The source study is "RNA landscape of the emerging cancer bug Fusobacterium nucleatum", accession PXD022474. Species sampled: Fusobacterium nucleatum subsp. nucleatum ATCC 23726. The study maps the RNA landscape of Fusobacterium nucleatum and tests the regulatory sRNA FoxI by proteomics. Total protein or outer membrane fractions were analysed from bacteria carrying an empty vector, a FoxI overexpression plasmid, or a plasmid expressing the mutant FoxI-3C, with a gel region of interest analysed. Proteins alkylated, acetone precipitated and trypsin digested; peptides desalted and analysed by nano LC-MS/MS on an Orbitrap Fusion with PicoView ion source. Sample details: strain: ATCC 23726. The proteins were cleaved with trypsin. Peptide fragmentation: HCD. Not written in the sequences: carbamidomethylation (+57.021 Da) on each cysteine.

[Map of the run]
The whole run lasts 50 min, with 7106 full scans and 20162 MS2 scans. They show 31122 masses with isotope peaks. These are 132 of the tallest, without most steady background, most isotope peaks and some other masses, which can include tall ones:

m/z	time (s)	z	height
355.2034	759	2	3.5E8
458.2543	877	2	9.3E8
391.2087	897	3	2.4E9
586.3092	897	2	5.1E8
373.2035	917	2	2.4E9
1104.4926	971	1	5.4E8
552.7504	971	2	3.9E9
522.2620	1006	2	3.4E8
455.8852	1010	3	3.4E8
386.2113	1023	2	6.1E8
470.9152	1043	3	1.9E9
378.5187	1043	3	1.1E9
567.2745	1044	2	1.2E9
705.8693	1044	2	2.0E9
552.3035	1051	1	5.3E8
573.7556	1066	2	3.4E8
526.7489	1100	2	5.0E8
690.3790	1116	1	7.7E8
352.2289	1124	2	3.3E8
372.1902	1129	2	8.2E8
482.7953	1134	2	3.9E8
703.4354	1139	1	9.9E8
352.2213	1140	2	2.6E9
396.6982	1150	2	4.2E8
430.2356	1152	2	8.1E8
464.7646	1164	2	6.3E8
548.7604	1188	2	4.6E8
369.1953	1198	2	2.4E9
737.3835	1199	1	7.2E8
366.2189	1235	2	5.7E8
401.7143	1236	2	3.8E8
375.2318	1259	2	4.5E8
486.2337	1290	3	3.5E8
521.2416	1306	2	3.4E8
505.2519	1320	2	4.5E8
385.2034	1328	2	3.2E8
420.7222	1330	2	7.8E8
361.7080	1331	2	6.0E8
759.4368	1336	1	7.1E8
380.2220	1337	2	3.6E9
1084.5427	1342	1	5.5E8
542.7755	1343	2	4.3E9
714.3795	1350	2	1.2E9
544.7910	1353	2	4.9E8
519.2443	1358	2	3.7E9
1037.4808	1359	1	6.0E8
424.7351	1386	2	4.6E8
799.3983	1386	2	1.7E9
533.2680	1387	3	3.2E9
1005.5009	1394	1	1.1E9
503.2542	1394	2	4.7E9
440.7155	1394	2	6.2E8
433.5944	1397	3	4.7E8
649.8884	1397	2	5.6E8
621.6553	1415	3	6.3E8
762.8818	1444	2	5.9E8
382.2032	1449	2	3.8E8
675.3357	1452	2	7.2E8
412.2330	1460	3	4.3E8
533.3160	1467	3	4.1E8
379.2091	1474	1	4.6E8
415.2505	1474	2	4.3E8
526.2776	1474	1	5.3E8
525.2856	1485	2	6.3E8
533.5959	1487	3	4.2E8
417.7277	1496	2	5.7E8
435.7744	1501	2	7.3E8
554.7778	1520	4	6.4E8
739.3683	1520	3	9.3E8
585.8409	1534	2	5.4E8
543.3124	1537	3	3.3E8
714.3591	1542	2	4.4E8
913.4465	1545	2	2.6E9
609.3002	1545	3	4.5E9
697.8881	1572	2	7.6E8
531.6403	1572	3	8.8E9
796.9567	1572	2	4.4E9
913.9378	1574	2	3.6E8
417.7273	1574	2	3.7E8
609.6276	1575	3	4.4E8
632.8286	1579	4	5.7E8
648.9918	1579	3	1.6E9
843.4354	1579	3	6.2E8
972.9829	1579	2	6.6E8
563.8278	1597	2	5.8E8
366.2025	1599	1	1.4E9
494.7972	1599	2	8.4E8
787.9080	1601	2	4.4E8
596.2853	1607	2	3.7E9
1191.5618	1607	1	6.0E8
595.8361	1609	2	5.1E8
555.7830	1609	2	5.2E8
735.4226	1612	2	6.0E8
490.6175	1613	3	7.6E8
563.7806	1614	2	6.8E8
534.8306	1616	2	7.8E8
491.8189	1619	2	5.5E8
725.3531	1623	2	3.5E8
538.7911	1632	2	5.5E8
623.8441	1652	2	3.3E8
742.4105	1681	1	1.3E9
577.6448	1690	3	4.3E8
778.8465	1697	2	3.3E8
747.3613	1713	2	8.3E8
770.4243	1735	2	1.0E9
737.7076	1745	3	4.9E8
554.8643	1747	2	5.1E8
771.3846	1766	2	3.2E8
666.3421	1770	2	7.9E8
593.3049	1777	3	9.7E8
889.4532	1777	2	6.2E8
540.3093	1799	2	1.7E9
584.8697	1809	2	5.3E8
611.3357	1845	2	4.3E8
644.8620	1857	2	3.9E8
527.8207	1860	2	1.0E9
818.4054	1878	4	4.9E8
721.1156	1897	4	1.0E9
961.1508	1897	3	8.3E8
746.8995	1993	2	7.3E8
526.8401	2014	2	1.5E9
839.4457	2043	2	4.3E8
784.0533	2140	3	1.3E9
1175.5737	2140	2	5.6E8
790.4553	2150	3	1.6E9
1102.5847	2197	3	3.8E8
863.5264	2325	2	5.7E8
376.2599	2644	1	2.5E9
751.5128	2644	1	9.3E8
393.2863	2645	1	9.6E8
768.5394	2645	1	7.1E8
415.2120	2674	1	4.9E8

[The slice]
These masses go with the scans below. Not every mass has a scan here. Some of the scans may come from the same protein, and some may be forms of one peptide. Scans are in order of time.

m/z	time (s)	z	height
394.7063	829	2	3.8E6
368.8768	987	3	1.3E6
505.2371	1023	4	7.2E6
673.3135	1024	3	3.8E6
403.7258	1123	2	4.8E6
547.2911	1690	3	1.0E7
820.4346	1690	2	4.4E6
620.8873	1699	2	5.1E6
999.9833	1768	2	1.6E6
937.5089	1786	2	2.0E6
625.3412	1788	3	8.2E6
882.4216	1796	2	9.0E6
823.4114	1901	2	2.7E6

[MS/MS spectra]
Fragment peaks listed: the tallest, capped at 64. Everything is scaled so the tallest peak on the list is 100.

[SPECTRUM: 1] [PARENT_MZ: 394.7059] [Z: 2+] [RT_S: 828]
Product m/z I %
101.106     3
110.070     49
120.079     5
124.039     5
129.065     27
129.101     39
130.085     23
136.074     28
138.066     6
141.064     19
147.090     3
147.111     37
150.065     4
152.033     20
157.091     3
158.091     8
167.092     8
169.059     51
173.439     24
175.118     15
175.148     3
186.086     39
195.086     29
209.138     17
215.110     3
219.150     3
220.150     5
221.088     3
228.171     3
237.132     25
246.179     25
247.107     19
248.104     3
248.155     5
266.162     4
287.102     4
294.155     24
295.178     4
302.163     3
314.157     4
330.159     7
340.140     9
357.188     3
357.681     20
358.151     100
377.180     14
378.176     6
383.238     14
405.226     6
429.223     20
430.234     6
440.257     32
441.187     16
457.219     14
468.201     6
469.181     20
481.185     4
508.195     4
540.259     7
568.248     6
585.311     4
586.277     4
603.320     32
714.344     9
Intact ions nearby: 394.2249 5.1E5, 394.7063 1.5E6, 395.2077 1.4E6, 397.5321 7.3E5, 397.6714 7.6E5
Best match: GQYGHVK
Match probability: 98%
Fragment matches:
- b2-NH3+, 169.059
- imm(H), 110.070
- b2+, 186.086
- y1-H2O+, 129.101
- y1+, 147.111
- y5+, 603.320
- y4+, 440.257
- imm(Y), 136.074
- y2+, 246.179
- GHV internal, 294.155
- y1-NH3+, 130.085
- y6-NH3++, 357.681
- YGHV internal, 457.219
- y3+, 383.238
- y6-NH3+, 714.344
- a2+, 158.091
- y5++, 302.163
- imm(K), 101.106

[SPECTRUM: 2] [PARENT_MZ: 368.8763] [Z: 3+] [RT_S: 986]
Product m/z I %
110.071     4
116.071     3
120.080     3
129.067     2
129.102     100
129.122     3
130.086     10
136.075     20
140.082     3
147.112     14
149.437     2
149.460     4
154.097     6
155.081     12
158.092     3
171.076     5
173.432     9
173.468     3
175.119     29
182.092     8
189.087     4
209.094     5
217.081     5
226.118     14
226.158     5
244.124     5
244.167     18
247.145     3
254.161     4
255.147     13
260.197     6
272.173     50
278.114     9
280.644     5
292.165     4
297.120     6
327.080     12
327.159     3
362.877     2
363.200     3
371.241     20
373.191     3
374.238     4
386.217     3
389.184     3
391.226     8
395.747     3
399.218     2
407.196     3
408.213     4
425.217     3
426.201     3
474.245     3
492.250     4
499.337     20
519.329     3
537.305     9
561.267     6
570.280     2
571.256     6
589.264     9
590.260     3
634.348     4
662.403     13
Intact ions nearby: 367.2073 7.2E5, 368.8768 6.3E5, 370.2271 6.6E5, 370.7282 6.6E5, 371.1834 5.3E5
Best match: QADKYKVPR
Match probability: 99%
Fragment matches:
- y2+, 272.173
- y1+, 175.119
- y3+, 371.241
- imm(Y), 136.075
- y4+, 499.337
- y5+, 662.403
- y2-NH3+, 255.147
- b5-NH3+, 589.264
- b2-H2O+, 182.092
- b3-H2O+, 297.120
- y2-H2O+, 254.161
- KYKV internal, 519.329
- b4-H2O+, 425.217
- DKY internal, 407.196
- p-NH3+++, 363.200
- y6++, 395.747
- y1-NH3+, 158.092
- b4-NH3+, 426.201
- p-H2O+++, 362.877

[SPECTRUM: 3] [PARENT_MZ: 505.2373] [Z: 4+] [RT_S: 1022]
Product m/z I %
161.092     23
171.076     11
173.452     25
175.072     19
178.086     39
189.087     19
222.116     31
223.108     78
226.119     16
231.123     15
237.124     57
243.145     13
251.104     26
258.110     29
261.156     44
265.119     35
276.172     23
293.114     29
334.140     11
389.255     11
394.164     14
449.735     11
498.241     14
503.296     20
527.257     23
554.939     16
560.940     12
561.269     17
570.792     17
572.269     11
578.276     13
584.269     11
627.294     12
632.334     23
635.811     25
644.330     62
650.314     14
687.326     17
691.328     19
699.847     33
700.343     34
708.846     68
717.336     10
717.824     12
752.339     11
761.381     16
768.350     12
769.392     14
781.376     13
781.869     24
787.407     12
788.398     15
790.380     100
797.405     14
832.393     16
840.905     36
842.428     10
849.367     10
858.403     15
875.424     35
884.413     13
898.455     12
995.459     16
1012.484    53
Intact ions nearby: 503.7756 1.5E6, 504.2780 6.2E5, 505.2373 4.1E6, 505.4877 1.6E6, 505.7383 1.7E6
Best match: YSSTYEFKHNEENKNK
Match probability: 99%
Fragment matches:
- y12++, 790.380
- a2+, 223.108
- y11++, 708.846
- y10++, 644.330
- TY-CO internal, 237.124
- y8+, 1012.484
- y2+, 261.156
- y13++, 840.905
- y7+, 875.424
- TY internal, 265.119
- y11-NH3++, 700.343
- y11-H2O++, 699.847
- YE internal, 293.114
- b2+, 251.104
- y10-NH3++, 635.811
- y12-NH3++, 781.869
- ST-CO internal, 161.092
- y12+++, 527.257
- y5+, 632.334
- FK internal, 276.172
- y4+, 503.296
- ST internal, 189.087
- SS internal, 175.072
- y9++, 570.792
- y13+++ isotope, 561.269
- y6+, 761.381
- y13-NH3++, 832.393
- y8-NH3+, 995.459
- y7-NH3+, 858.403
- TYE internal, 394.164
- y2-H2O+, 243.145
- y14++, 884.413
- y12-H2O++, 781.376
- y13+++, 560.940
- y3+, 389.255
- ST-H2O internal, 171.076

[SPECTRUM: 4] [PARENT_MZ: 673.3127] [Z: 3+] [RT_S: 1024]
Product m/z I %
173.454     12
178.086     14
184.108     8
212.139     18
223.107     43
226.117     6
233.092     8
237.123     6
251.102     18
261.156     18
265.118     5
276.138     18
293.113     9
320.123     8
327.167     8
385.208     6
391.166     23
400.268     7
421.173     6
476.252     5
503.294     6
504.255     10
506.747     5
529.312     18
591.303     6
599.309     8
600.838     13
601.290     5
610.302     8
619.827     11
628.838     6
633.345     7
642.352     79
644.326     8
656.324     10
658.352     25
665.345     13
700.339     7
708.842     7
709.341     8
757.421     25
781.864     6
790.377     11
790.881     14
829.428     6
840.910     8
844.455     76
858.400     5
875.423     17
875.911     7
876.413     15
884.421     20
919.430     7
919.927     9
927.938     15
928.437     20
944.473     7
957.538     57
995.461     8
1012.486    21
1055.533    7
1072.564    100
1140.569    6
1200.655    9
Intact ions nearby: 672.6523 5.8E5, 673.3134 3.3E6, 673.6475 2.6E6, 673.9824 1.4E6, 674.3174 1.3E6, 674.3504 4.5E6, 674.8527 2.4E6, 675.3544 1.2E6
The same neutral mass as scan 3, at another charge and at about the same time. Recurring here: that scan's y4+, y7+, y8+, y10++, y11++, y12++, y13++ and y14++.
Best match: YSSTYEFKHNEENKNK
Match probability: 99%
Fragment matches:
- a2+, 223.107
- y8+, 1012.486
- y15++ isotope, 928.437
- y14++, 884.421
- y2+, 261.156
- b2+, 251.102
- y7+, 875.423
- y15++, 927.938
- y12++ isotope, 790.881
- y12++, 790.377
- y15-NH3++ isotope, 919.927
- b2-H2O+, 233.092
- y10++, 644.326
- y8-NH3+, 995.461
- y11++ isotope, 709.341
- b3-H2O+, 320.123
- y13++, 840.910
- y15-NH3++, 919.430
- y11-NH3++, 700.339
- y11++, 708.842
- y14-NH3++, 875.911
- y4+, 503.294
- y9+, 1140.569
- y12-NH3++, 781.864
- b4-H2O+, 421.173
- y7-NH3+, 858.400
- y8++, 506.747

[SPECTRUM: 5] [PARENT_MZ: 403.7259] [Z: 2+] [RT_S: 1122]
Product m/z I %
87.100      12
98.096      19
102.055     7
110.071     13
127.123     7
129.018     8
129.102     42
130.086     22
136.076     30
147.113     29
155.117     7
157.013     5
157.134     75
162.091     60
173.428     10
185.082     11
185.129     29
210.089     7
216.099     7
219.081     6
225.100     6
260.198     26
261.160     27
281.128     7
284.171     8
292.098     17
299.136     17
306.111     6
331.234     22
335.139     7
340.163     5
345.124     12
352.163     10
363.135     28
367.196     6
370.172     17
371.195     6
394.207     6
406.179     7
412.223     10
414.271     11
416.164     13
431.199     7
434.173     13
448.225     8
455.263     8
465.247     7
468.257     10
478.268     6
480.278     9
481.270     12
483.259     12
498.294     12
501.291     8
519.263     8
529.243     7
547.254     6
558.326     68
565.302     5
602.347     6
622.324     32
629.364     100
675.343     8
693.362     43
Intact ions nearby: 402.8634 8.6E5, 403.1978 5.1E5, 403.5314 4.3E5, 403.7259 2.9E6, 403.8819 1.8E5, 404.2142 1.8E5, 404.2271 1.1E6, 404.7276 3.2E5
Best match: IAGSM(+15.99)ALK
Match probability: 99%
Fragment matches:
- y7-CH4SO+, 629.364
- a2+, 157.134
- y6-CH4SO+, 558.326
- y7+, 693.362
- y1-H2O+, 129.102
- y6+, 622.324
- y1+, 147.113
- b2+, 185.129
- AGSM(+15.99) internal, 363.135
- y2+, 260.198
- y1-NH3+, 130.086
- y3+, 331.234
- GSM(+15.99) internal, 292.098
- b6-CH4SO+, 483.259
- y4-CH4SO+, 414.271
- a6+, 519.263
- y7-H2O+, 675.343
- b6-H2O+, 529.243
- AGS internal, 216.099
- SM(+15.99)A internal, 306.111
- b6+, 547.254
- y4+, 478.268
- y5+, 565.302

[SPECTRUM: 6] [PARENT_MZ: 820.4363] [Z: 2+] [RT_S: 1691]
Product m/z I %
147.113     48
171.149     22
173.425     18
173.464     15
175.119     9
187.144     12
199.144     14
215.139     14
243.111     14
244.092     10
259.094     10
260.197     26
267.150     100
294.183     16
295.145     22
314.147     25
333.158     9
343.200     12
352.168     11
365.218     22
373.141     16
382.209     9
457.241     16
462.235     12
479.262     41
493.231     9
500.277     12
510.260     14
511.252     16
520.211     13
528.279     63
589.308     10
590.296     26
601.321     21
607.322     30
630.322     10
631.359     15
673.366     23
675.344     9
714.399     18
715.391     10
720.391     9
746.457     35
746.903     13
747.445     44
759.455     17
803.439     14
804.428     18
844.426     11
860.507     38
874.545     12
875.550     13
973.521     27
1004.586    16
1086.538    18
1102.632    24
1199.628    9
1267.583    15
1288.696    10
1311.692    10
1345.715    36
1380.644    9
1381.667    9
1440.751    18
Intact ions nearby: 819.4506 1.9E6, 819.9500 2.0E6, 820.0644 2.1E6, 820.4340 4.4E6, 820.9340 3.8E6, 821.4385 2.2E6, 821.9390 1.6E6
Best match: FFGGEEITKEEIIK
Match probability: 99%
Fragment matches:
- a2+, 267.150
- y1+, 147.113
- y7+, 860.507
- y12+, 1345.715
- y2+, 260.197
- y9+, 1102.632
- y12++, 673.366
- b2+, 295.145
- y6+, 759.455
- b11+, 1267.583
- y5+, 631.359
- b5-H2O+, 520.211
- y13++, 746.903
- b3+, 352.168
- GGE internal, 244.092
- y11+, 1288.696
- b12+, 1380.644

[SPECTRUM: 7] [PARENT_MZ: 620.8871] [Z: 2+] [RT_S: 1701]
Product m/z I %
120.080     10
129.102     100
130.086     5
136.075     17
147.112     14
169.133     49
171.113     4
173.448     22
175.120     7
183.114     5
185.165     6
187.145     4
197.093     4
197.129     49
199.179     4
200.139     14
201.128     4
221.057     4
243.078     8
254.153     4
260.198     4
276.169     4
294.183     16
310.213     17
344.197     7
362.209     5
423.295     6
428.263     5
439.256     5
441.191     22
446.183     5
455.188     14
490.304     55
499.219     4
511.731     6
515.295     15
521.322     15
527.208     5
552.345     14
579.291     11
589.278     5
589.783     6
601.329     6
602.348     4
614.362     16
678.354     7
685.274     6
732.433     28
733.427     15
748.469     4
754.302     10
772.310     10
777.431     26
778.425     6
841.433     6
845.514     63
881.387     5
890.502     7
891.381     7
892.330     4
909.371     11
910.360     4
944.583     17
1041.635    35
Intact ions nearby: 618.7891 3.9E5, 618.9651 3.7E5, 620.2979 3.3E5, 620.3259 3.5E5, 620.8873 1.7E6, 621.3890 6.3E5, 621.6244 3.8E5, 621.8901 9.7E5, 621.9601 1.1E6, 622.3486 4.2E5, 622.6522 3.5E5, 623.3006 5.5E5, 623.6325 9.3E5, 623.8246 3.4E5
Best match: AKPVILEPVFK
Match probability: 99%
Fragment matches:
- y1-H2O+, 129.102
- y7+, 845.514
- y4+, 490.304
- y9+, 1041.635
- y6+, 732.433
- PVI internal, 310.213
- y8+, 944.583
- y2+, 294.183
- y9++, 521.322
- y1+, 147.112
- b2+, 200.139
- imm(F), 120.080
- PVF internal, 344.197
- y5-H2O+, 601.329
- PVIL internal, 423.295
- y1-NH3+, 130.086
- LEPV internal, 439.256
- b2-NH3+, 183.114
- y2-H2O+, 276.169

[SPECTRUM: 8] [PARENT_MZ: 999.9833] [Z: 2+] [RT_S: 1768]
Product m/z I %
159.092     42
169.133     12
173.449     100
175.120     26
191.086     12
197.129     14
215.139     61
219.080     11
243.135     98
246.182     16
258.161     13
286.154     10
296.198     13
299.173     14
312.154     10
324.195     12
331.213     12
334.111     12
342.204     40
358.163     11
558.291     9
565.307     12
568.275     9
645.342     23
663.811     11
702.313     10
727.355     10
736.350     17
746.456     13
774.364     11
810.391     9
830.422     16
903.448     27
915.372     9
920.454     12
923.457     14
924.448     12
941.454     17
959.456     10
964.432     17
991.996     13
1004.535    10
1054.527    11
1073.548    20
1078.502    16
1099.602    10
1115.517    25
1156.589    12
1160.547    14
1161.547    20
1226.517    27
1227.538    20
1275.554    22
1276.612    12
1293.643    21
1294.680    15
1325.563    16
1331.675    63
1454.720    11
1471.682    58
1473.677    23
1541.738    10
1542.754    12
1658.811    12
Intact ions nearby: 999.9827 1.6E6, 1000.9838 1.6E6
Best match: EIVWPVDSDQGQHFDVK
Match probability: 99%
Fragment matches:
- b2+, 243.135
- a2+, 215.139
- y13+, 1471.682
- imm(W), 159.092
- b3+, 342.204
- y5+, 645.342
- b13-H2O+, 1473.677
- y11+, 1275.554
- y10+ isotope, 1161.547
- y8-NH3+, 941.454
- y13++, 736.350
- y2+, 246.182
- y7+, 830.422
- y10+, 1160.547
- b3-H2O+, 324.195
- y13-H2O++, 727.355

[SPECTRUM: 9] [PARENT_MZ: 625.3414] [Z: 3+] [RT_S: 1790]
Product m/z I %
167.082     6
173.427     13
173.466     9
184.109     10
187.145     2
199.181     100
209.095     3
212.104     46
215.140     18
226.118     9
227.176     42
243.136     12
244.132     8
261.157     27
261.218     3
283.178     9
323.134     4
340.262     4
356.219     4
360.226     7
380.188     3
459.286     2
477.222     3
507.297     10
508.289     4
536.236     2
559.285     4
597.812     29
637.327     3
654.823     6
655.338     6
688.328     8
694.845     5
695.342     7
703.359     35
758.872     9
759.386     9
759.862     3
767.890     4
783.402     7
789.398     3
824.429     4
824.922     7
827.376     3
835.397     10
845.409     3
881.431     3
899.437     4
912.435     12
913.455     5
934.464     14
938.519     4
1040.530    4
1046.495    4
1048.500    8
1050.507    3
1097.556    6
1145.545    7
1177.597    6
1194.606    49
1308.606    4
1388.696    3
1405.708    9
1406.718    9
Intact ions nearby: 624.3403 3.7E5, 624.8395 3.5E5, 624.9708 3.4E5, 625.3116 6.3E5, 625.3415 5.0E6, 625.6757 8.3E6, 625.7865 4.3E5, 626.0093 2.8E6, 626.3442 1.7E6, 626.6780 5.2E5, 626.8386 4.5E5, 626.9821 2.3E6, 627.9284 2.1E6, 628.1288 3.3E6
Best match: IILEPNPGKEFEFVNK
Match probability: 99%
Fragment matches:
- a2+, 199.181
- y10+, 1194.606
- PN internal, 212.104
- b2+, 227.176
- y12++, 703.359
- y10++, 597.812
- y2+, 261.157
- LE-CO internal, 215.140
- LE internal, 243.136
- y7+, 912.435
- y4+, 507.297
- PN-CO internal, 184.109
- y12+ isotope, 1406.718
- y13-H2O++, 758.872
- PGK internal, 283.178
- y12+, 1405.708
- PGKEFE internal, 688.328
- y2-NH3+, 244.132
- y3+, 360.226
- y6+, 783.402
- y12-NH3++ isotope, 695.342
- y11++, 654.823
- y9+, 1097.556
- y10-NH3+, 1177.597
- y12-NH3++, 694.845
- ILE internal, 356.219
- y14++, 824.429
- y8+, 1040.530
- b3+, 340.262
- y13++, 767.890
- PGKEF internal, 559.285
- y12-NH3+, 1388.696

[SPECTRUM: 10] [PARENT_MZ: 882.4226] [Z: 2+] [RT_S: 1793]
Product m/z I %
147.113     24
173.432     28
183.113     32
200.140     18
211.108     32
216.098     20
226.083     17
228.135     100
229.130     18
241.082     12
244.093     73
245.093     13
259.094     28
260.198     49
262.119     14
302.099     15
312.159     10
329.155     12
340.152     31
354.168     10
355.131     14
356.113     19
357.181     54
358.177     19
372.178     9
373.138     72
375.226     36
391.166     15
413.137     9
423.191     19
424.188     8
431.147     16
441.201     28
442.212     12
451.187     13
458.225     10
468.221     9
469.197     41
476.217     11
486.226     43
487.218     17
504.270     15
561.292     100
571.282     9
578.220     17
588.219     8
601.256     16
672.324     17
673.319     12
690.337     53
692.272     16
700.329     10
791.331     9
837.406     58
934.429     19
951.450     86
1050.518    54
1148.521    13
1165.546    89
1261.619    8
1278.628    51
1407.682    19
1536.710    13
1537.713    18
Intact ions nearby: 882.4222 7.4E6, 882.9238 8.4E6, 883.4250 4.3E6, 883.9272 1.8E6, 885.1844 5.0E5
Best match: INEELDVNFEGEDLK
Match probability: 99%
Fragment matches:
- b2+, 228.135
- y5+, 561.292
- y10+, 1165.546
- y8+, 951.450
- NE internal, 244.093
- NEE internal, 373.138
- y7+, 837.406
- y9+, 1050.518
- b3+, 357.181
- y6+, 690.337
- y11+, 1278.628
- y2+, 260.198
- b4+, 486.226
- b4-NH3+, 469.197
- y3+, 375.226
- b2-NH3+, 211.108
- b3-NH3+, 340.152
- EE internal, 259.094
- y1+, 147.113
- NE-CO internal, 216.098
- y8-NH3+, 934.429
- y12+, 1407.682
- a2+, 200.140
- y13+ isotope, 1537.713
- NE-H2O internal, 226.083
- y6-H2O+, 672.324
- EGED internal, 431.147
- NFE internal, 391.166
- GED internal, 302.099
- y4+, 504.270
- NF internal, 262.119
- y13+, 1536.710
- y10-NH3+, 1148.521
- y6-NH3+, 673.319
- EE-H2O internal, 241.082
- DVNF internal, 476.217
- a4+, 458.225
- EEL-H2O internal, 354.168
- EEL internal, 372.178
- y11-NH3+, 1261.619

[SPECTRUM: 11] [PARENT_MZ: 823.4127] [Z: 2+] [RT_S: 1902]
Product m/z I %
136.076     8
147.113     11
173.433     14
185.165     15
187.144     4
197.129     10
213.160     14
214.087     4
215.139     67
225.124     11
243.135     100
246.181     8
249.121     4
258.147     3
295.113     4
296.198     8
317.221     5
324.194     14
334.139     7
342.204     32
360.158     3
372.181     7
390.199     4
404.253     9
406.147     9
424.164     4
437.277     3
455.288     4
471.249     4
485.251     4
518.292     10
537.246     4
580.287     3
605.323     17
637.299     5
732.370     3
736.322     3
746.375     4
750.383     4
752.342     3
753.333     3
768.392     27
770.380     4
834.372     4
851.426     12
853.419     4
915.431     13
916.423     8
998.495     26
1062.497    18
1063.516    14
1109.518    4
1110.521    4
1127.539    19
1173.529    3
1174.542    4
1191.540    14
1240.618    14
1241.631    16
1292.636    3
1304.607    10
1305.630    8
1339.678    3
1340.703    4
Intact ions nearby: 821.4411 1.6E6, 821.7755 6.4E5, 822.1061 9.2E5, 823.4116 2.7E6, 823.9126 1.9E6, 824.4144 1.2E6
Best match: ELVLEFM(+15.99)YSNSAVK
Match probability: 99%
Fragment matches:
- b2+, 243.135
- a2+, 215.139
- b3+, 342.204
- y7+, 768.392
- y9-CH4SO+, 998.495
- y10-CH4SO+, 1127.539
- y9+, 1062.497
- y6+, 605.323
- y11-CH4SO+ isotope, 1241.631
- LV-CO internal, 185.165
- b3-H2O+, 324.194
- y11-CH4SO+, 1240.618
- y10+, 1191.540
- LV internal, 213.160
- y8+, 915.431
- y8-CH4SO+, 851.426
- y1+, 147.113
- b2-H2O+, 225.124
- y11+, 1304.607
- y5+, 518.292
- y4+, 404.253
- imm(Y), 136.076
- y2+, 246.181
- y3+, 317.221
- b9-H2O+, 1110.521
- FM(+15.99) internal, 295.113
- y7-H2O+, 750.383
- y10-H2O+ isotope, 1174.542
- b4+, 455.288
- SAV internal, 258.147
- b4-H2O+, 437.277
- y10-H2O+, 1173.529

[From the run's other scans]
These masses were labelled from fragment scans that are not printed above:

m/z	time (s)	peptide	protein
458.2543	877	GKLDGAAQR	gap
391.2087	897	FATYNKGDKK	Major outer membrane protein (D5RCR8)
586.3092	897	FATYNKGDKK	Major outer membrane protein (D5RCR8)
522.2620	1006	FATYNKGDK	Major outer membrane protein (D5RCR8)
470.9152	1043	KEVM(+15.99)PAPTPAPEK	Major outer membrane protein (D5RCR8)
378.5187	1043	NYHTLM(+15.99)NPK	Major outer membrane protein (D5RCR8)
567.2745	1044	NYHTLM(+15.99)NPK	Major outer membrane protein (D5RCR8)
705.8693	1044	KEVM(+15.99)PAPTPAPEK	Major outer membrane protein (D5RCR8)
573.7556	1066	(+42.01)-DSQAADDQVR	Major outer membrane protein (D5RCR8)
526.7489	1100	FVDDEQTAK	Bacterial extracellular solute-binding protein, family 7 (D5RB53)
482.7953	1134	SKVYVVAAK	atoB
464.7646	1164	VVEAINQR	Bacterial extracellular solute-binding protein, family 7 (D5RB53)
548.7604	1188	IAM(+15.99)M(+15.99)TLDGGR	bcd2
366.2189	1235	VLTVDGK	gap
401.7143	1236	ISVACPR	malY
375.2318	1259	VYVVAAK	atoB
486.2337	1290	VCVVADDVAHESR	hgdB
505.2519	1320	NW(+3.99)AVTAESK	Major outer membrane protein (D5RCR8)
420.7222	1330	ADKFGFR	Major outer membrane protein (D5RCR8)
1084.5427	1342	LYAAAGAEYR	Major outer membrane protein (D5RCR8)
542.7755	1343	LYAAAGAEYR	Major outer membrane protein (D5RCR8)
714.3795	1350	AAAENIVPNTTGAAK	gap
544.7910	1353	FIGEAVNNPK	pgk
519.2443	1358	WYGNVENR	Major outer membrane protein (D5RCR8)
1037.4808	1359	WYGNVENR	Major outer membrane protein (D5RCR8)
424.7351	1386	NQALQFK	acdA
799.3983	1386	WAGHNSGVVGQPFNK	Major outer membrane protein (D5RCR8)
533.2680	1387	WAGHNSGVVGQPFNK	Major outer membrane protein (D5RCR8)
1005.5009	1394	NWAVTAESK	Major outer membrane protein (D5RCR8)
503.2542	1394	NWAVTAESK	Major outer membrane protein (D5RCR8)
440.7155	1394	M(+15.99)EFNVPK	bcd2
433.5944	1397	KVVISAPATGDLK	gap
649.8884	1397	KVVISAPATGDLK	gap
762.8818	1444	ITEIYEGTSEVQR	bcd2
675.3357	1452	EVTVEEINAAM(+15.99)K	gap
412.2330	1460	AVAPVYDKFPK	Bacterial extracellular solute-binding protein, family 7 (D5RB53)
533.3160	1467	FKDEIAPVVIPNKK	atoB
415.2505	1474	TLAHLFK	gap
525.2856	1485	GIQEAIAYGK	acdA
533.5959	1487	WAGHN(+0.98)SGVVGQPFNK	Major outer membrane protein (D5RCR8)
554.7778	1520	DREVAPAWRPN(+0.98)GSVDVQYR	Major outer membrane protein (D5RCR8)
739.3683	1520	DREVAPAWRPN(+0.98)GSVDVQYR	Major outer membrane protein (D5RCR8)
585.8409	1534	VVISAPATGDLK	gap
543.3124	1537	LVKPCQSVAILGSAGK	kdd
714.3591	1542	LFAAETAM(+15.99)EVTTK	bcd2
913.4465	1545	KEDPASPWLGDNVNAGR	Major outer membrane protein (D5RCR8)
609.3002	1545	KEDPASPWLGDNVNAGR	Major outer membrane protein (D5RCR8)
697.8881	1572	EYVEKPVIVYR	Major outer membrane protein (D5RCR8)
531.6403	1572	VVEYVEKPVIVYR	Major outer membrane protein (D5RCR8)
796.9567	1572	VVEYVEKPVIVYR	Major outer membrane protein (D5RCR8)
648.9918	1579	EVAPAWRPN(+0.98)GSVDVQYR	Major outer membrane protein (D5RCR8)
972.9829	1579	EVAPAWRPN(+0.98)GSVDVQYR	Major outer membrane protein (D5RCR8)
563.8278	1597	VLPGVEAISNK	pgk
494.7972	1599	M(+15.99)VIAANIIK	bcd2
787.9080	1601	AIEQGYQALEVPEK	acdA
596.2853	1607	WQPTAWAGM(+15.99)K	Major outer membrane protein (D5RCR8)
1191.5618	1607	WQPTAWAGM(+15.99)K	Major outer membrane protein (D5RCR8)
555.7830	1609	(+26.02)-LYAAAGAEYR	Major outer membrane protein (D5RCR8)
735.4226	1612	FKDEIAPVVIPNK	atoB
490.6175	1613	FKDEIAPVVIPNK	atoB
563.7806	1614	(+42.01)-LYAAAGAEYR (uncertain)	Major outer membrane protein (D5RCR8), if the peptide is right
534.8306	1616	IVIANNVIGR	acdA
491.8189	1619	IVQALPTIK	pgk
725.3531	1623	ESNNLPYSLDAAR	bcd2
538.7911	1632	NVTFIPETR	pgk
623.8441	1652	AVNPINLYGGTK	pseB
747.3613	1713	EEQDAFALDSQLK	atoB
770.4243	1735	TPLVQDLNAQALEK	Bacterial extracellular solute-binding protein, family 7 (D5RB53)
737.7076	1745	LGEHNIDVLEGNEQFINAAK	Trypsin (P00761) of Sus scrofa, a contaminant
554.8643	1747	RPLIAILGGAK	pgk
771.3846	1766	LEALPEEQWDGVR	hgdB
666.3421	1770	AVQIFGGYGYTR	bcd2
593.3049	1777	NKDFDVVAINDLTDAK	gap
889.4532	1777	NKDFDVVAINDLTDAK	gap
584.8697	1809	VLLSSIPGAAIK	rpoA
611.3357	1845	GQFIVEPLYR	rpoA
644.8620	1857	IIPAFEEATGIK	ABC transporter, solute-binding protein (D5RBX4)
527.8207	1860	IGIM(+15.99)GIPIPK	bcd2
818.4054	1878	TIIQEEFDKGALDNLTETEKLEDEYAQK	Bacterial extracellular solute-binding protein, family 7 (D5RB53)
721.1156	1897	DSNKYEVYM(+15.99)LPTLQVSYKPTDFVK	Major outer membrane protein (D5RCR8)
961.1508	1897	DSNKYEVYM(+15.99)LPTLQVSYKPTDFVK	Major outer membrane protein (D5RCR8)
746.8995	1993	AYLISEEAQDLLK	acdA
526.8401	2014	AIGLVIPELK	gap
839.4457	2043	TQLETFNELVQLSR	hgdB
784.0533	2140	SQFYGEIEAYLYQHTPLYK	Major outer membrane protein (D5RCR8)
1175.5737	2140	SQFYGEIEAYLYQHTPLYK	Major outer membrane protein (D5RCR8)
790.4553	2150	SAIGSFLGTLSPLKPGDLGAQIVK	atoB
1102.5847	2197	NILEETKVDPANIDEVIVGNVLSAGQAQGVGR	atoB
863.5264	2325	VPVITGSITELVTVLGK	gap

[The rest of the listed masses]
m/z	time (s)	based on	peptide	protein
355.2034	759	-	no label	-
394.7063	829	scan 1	GQYGHVK	fusA
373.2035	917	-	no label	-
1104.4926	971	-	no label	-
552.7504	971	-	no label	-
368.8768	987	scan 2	QADKYKVPR	fusA
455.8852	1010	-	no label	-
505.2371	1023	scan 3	YSSTYEFKHNEENKNK	dnaN
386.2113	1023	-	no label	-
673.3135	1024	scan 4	YSSTYEFKHNEENKNK	dnaN
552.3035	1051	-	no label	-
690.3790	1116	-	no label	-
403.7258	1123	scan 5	IAGSM(+15.99)ALK	fusA
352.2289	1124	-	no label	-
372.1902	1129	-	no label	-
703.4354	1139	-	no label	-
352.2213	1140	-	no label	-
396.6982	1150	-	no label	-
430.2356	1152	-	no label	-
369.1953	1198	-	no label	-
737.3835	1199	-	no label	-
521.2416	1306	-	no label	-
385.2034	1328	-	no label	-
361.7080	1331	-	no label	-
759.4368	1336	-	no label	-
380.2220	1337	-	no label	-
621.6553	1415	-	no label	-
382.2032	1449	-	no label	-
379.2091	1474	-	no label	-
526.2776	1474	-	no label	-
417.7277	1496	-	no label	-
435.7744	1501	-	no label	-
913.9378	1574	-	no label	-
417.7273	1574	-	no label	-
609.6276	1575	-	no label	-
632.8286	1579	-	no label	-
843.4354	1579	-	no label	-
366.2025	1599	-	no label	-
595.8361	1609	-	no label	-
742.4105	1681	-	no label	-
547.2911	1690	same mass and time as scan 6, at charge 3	FFGGEEITKEEIIK	fusA
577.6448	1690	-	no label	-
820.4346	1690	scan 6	FFGGEEITKEEIIK	fusA
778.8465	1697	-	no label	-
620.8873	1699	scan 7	AKPVILEPVFK	fusA
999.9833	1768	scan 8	EIVWPVDSDQGQHFDVK	fusA
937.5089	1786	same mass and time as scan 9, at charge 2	IILEPNPGKEFEFVNK	fusA
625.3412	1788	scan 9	IILEPNPGKEFEFVNK	fusA
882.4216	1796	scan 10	INEELDVNFEGEDLK	dnaN
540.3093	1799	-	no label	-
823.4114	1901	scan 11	ELVLEFM(+15.99)YSNSAVK	dnaN
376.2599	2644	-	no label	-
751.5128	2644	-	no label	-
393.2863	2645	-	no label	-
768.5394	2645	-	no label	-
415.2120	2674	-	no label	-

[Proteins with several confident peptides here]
- Scans 1, 2, 5, 6, 7, 8 and 9: 7 peptides of Elongation factor G (fusA, Q8R602). These scans cover residues 122-130, 183-199, 231-244, 506-528, 584-591 and 597-607 of its 693 residues.
- Scans 3, 4, 10 and 11: 3 peptides of DNA polymerase III, beta subunit (dnaN, D5RFT5). These scans cover residues 287-302, 314-328 and 348-361 of its 381 residues.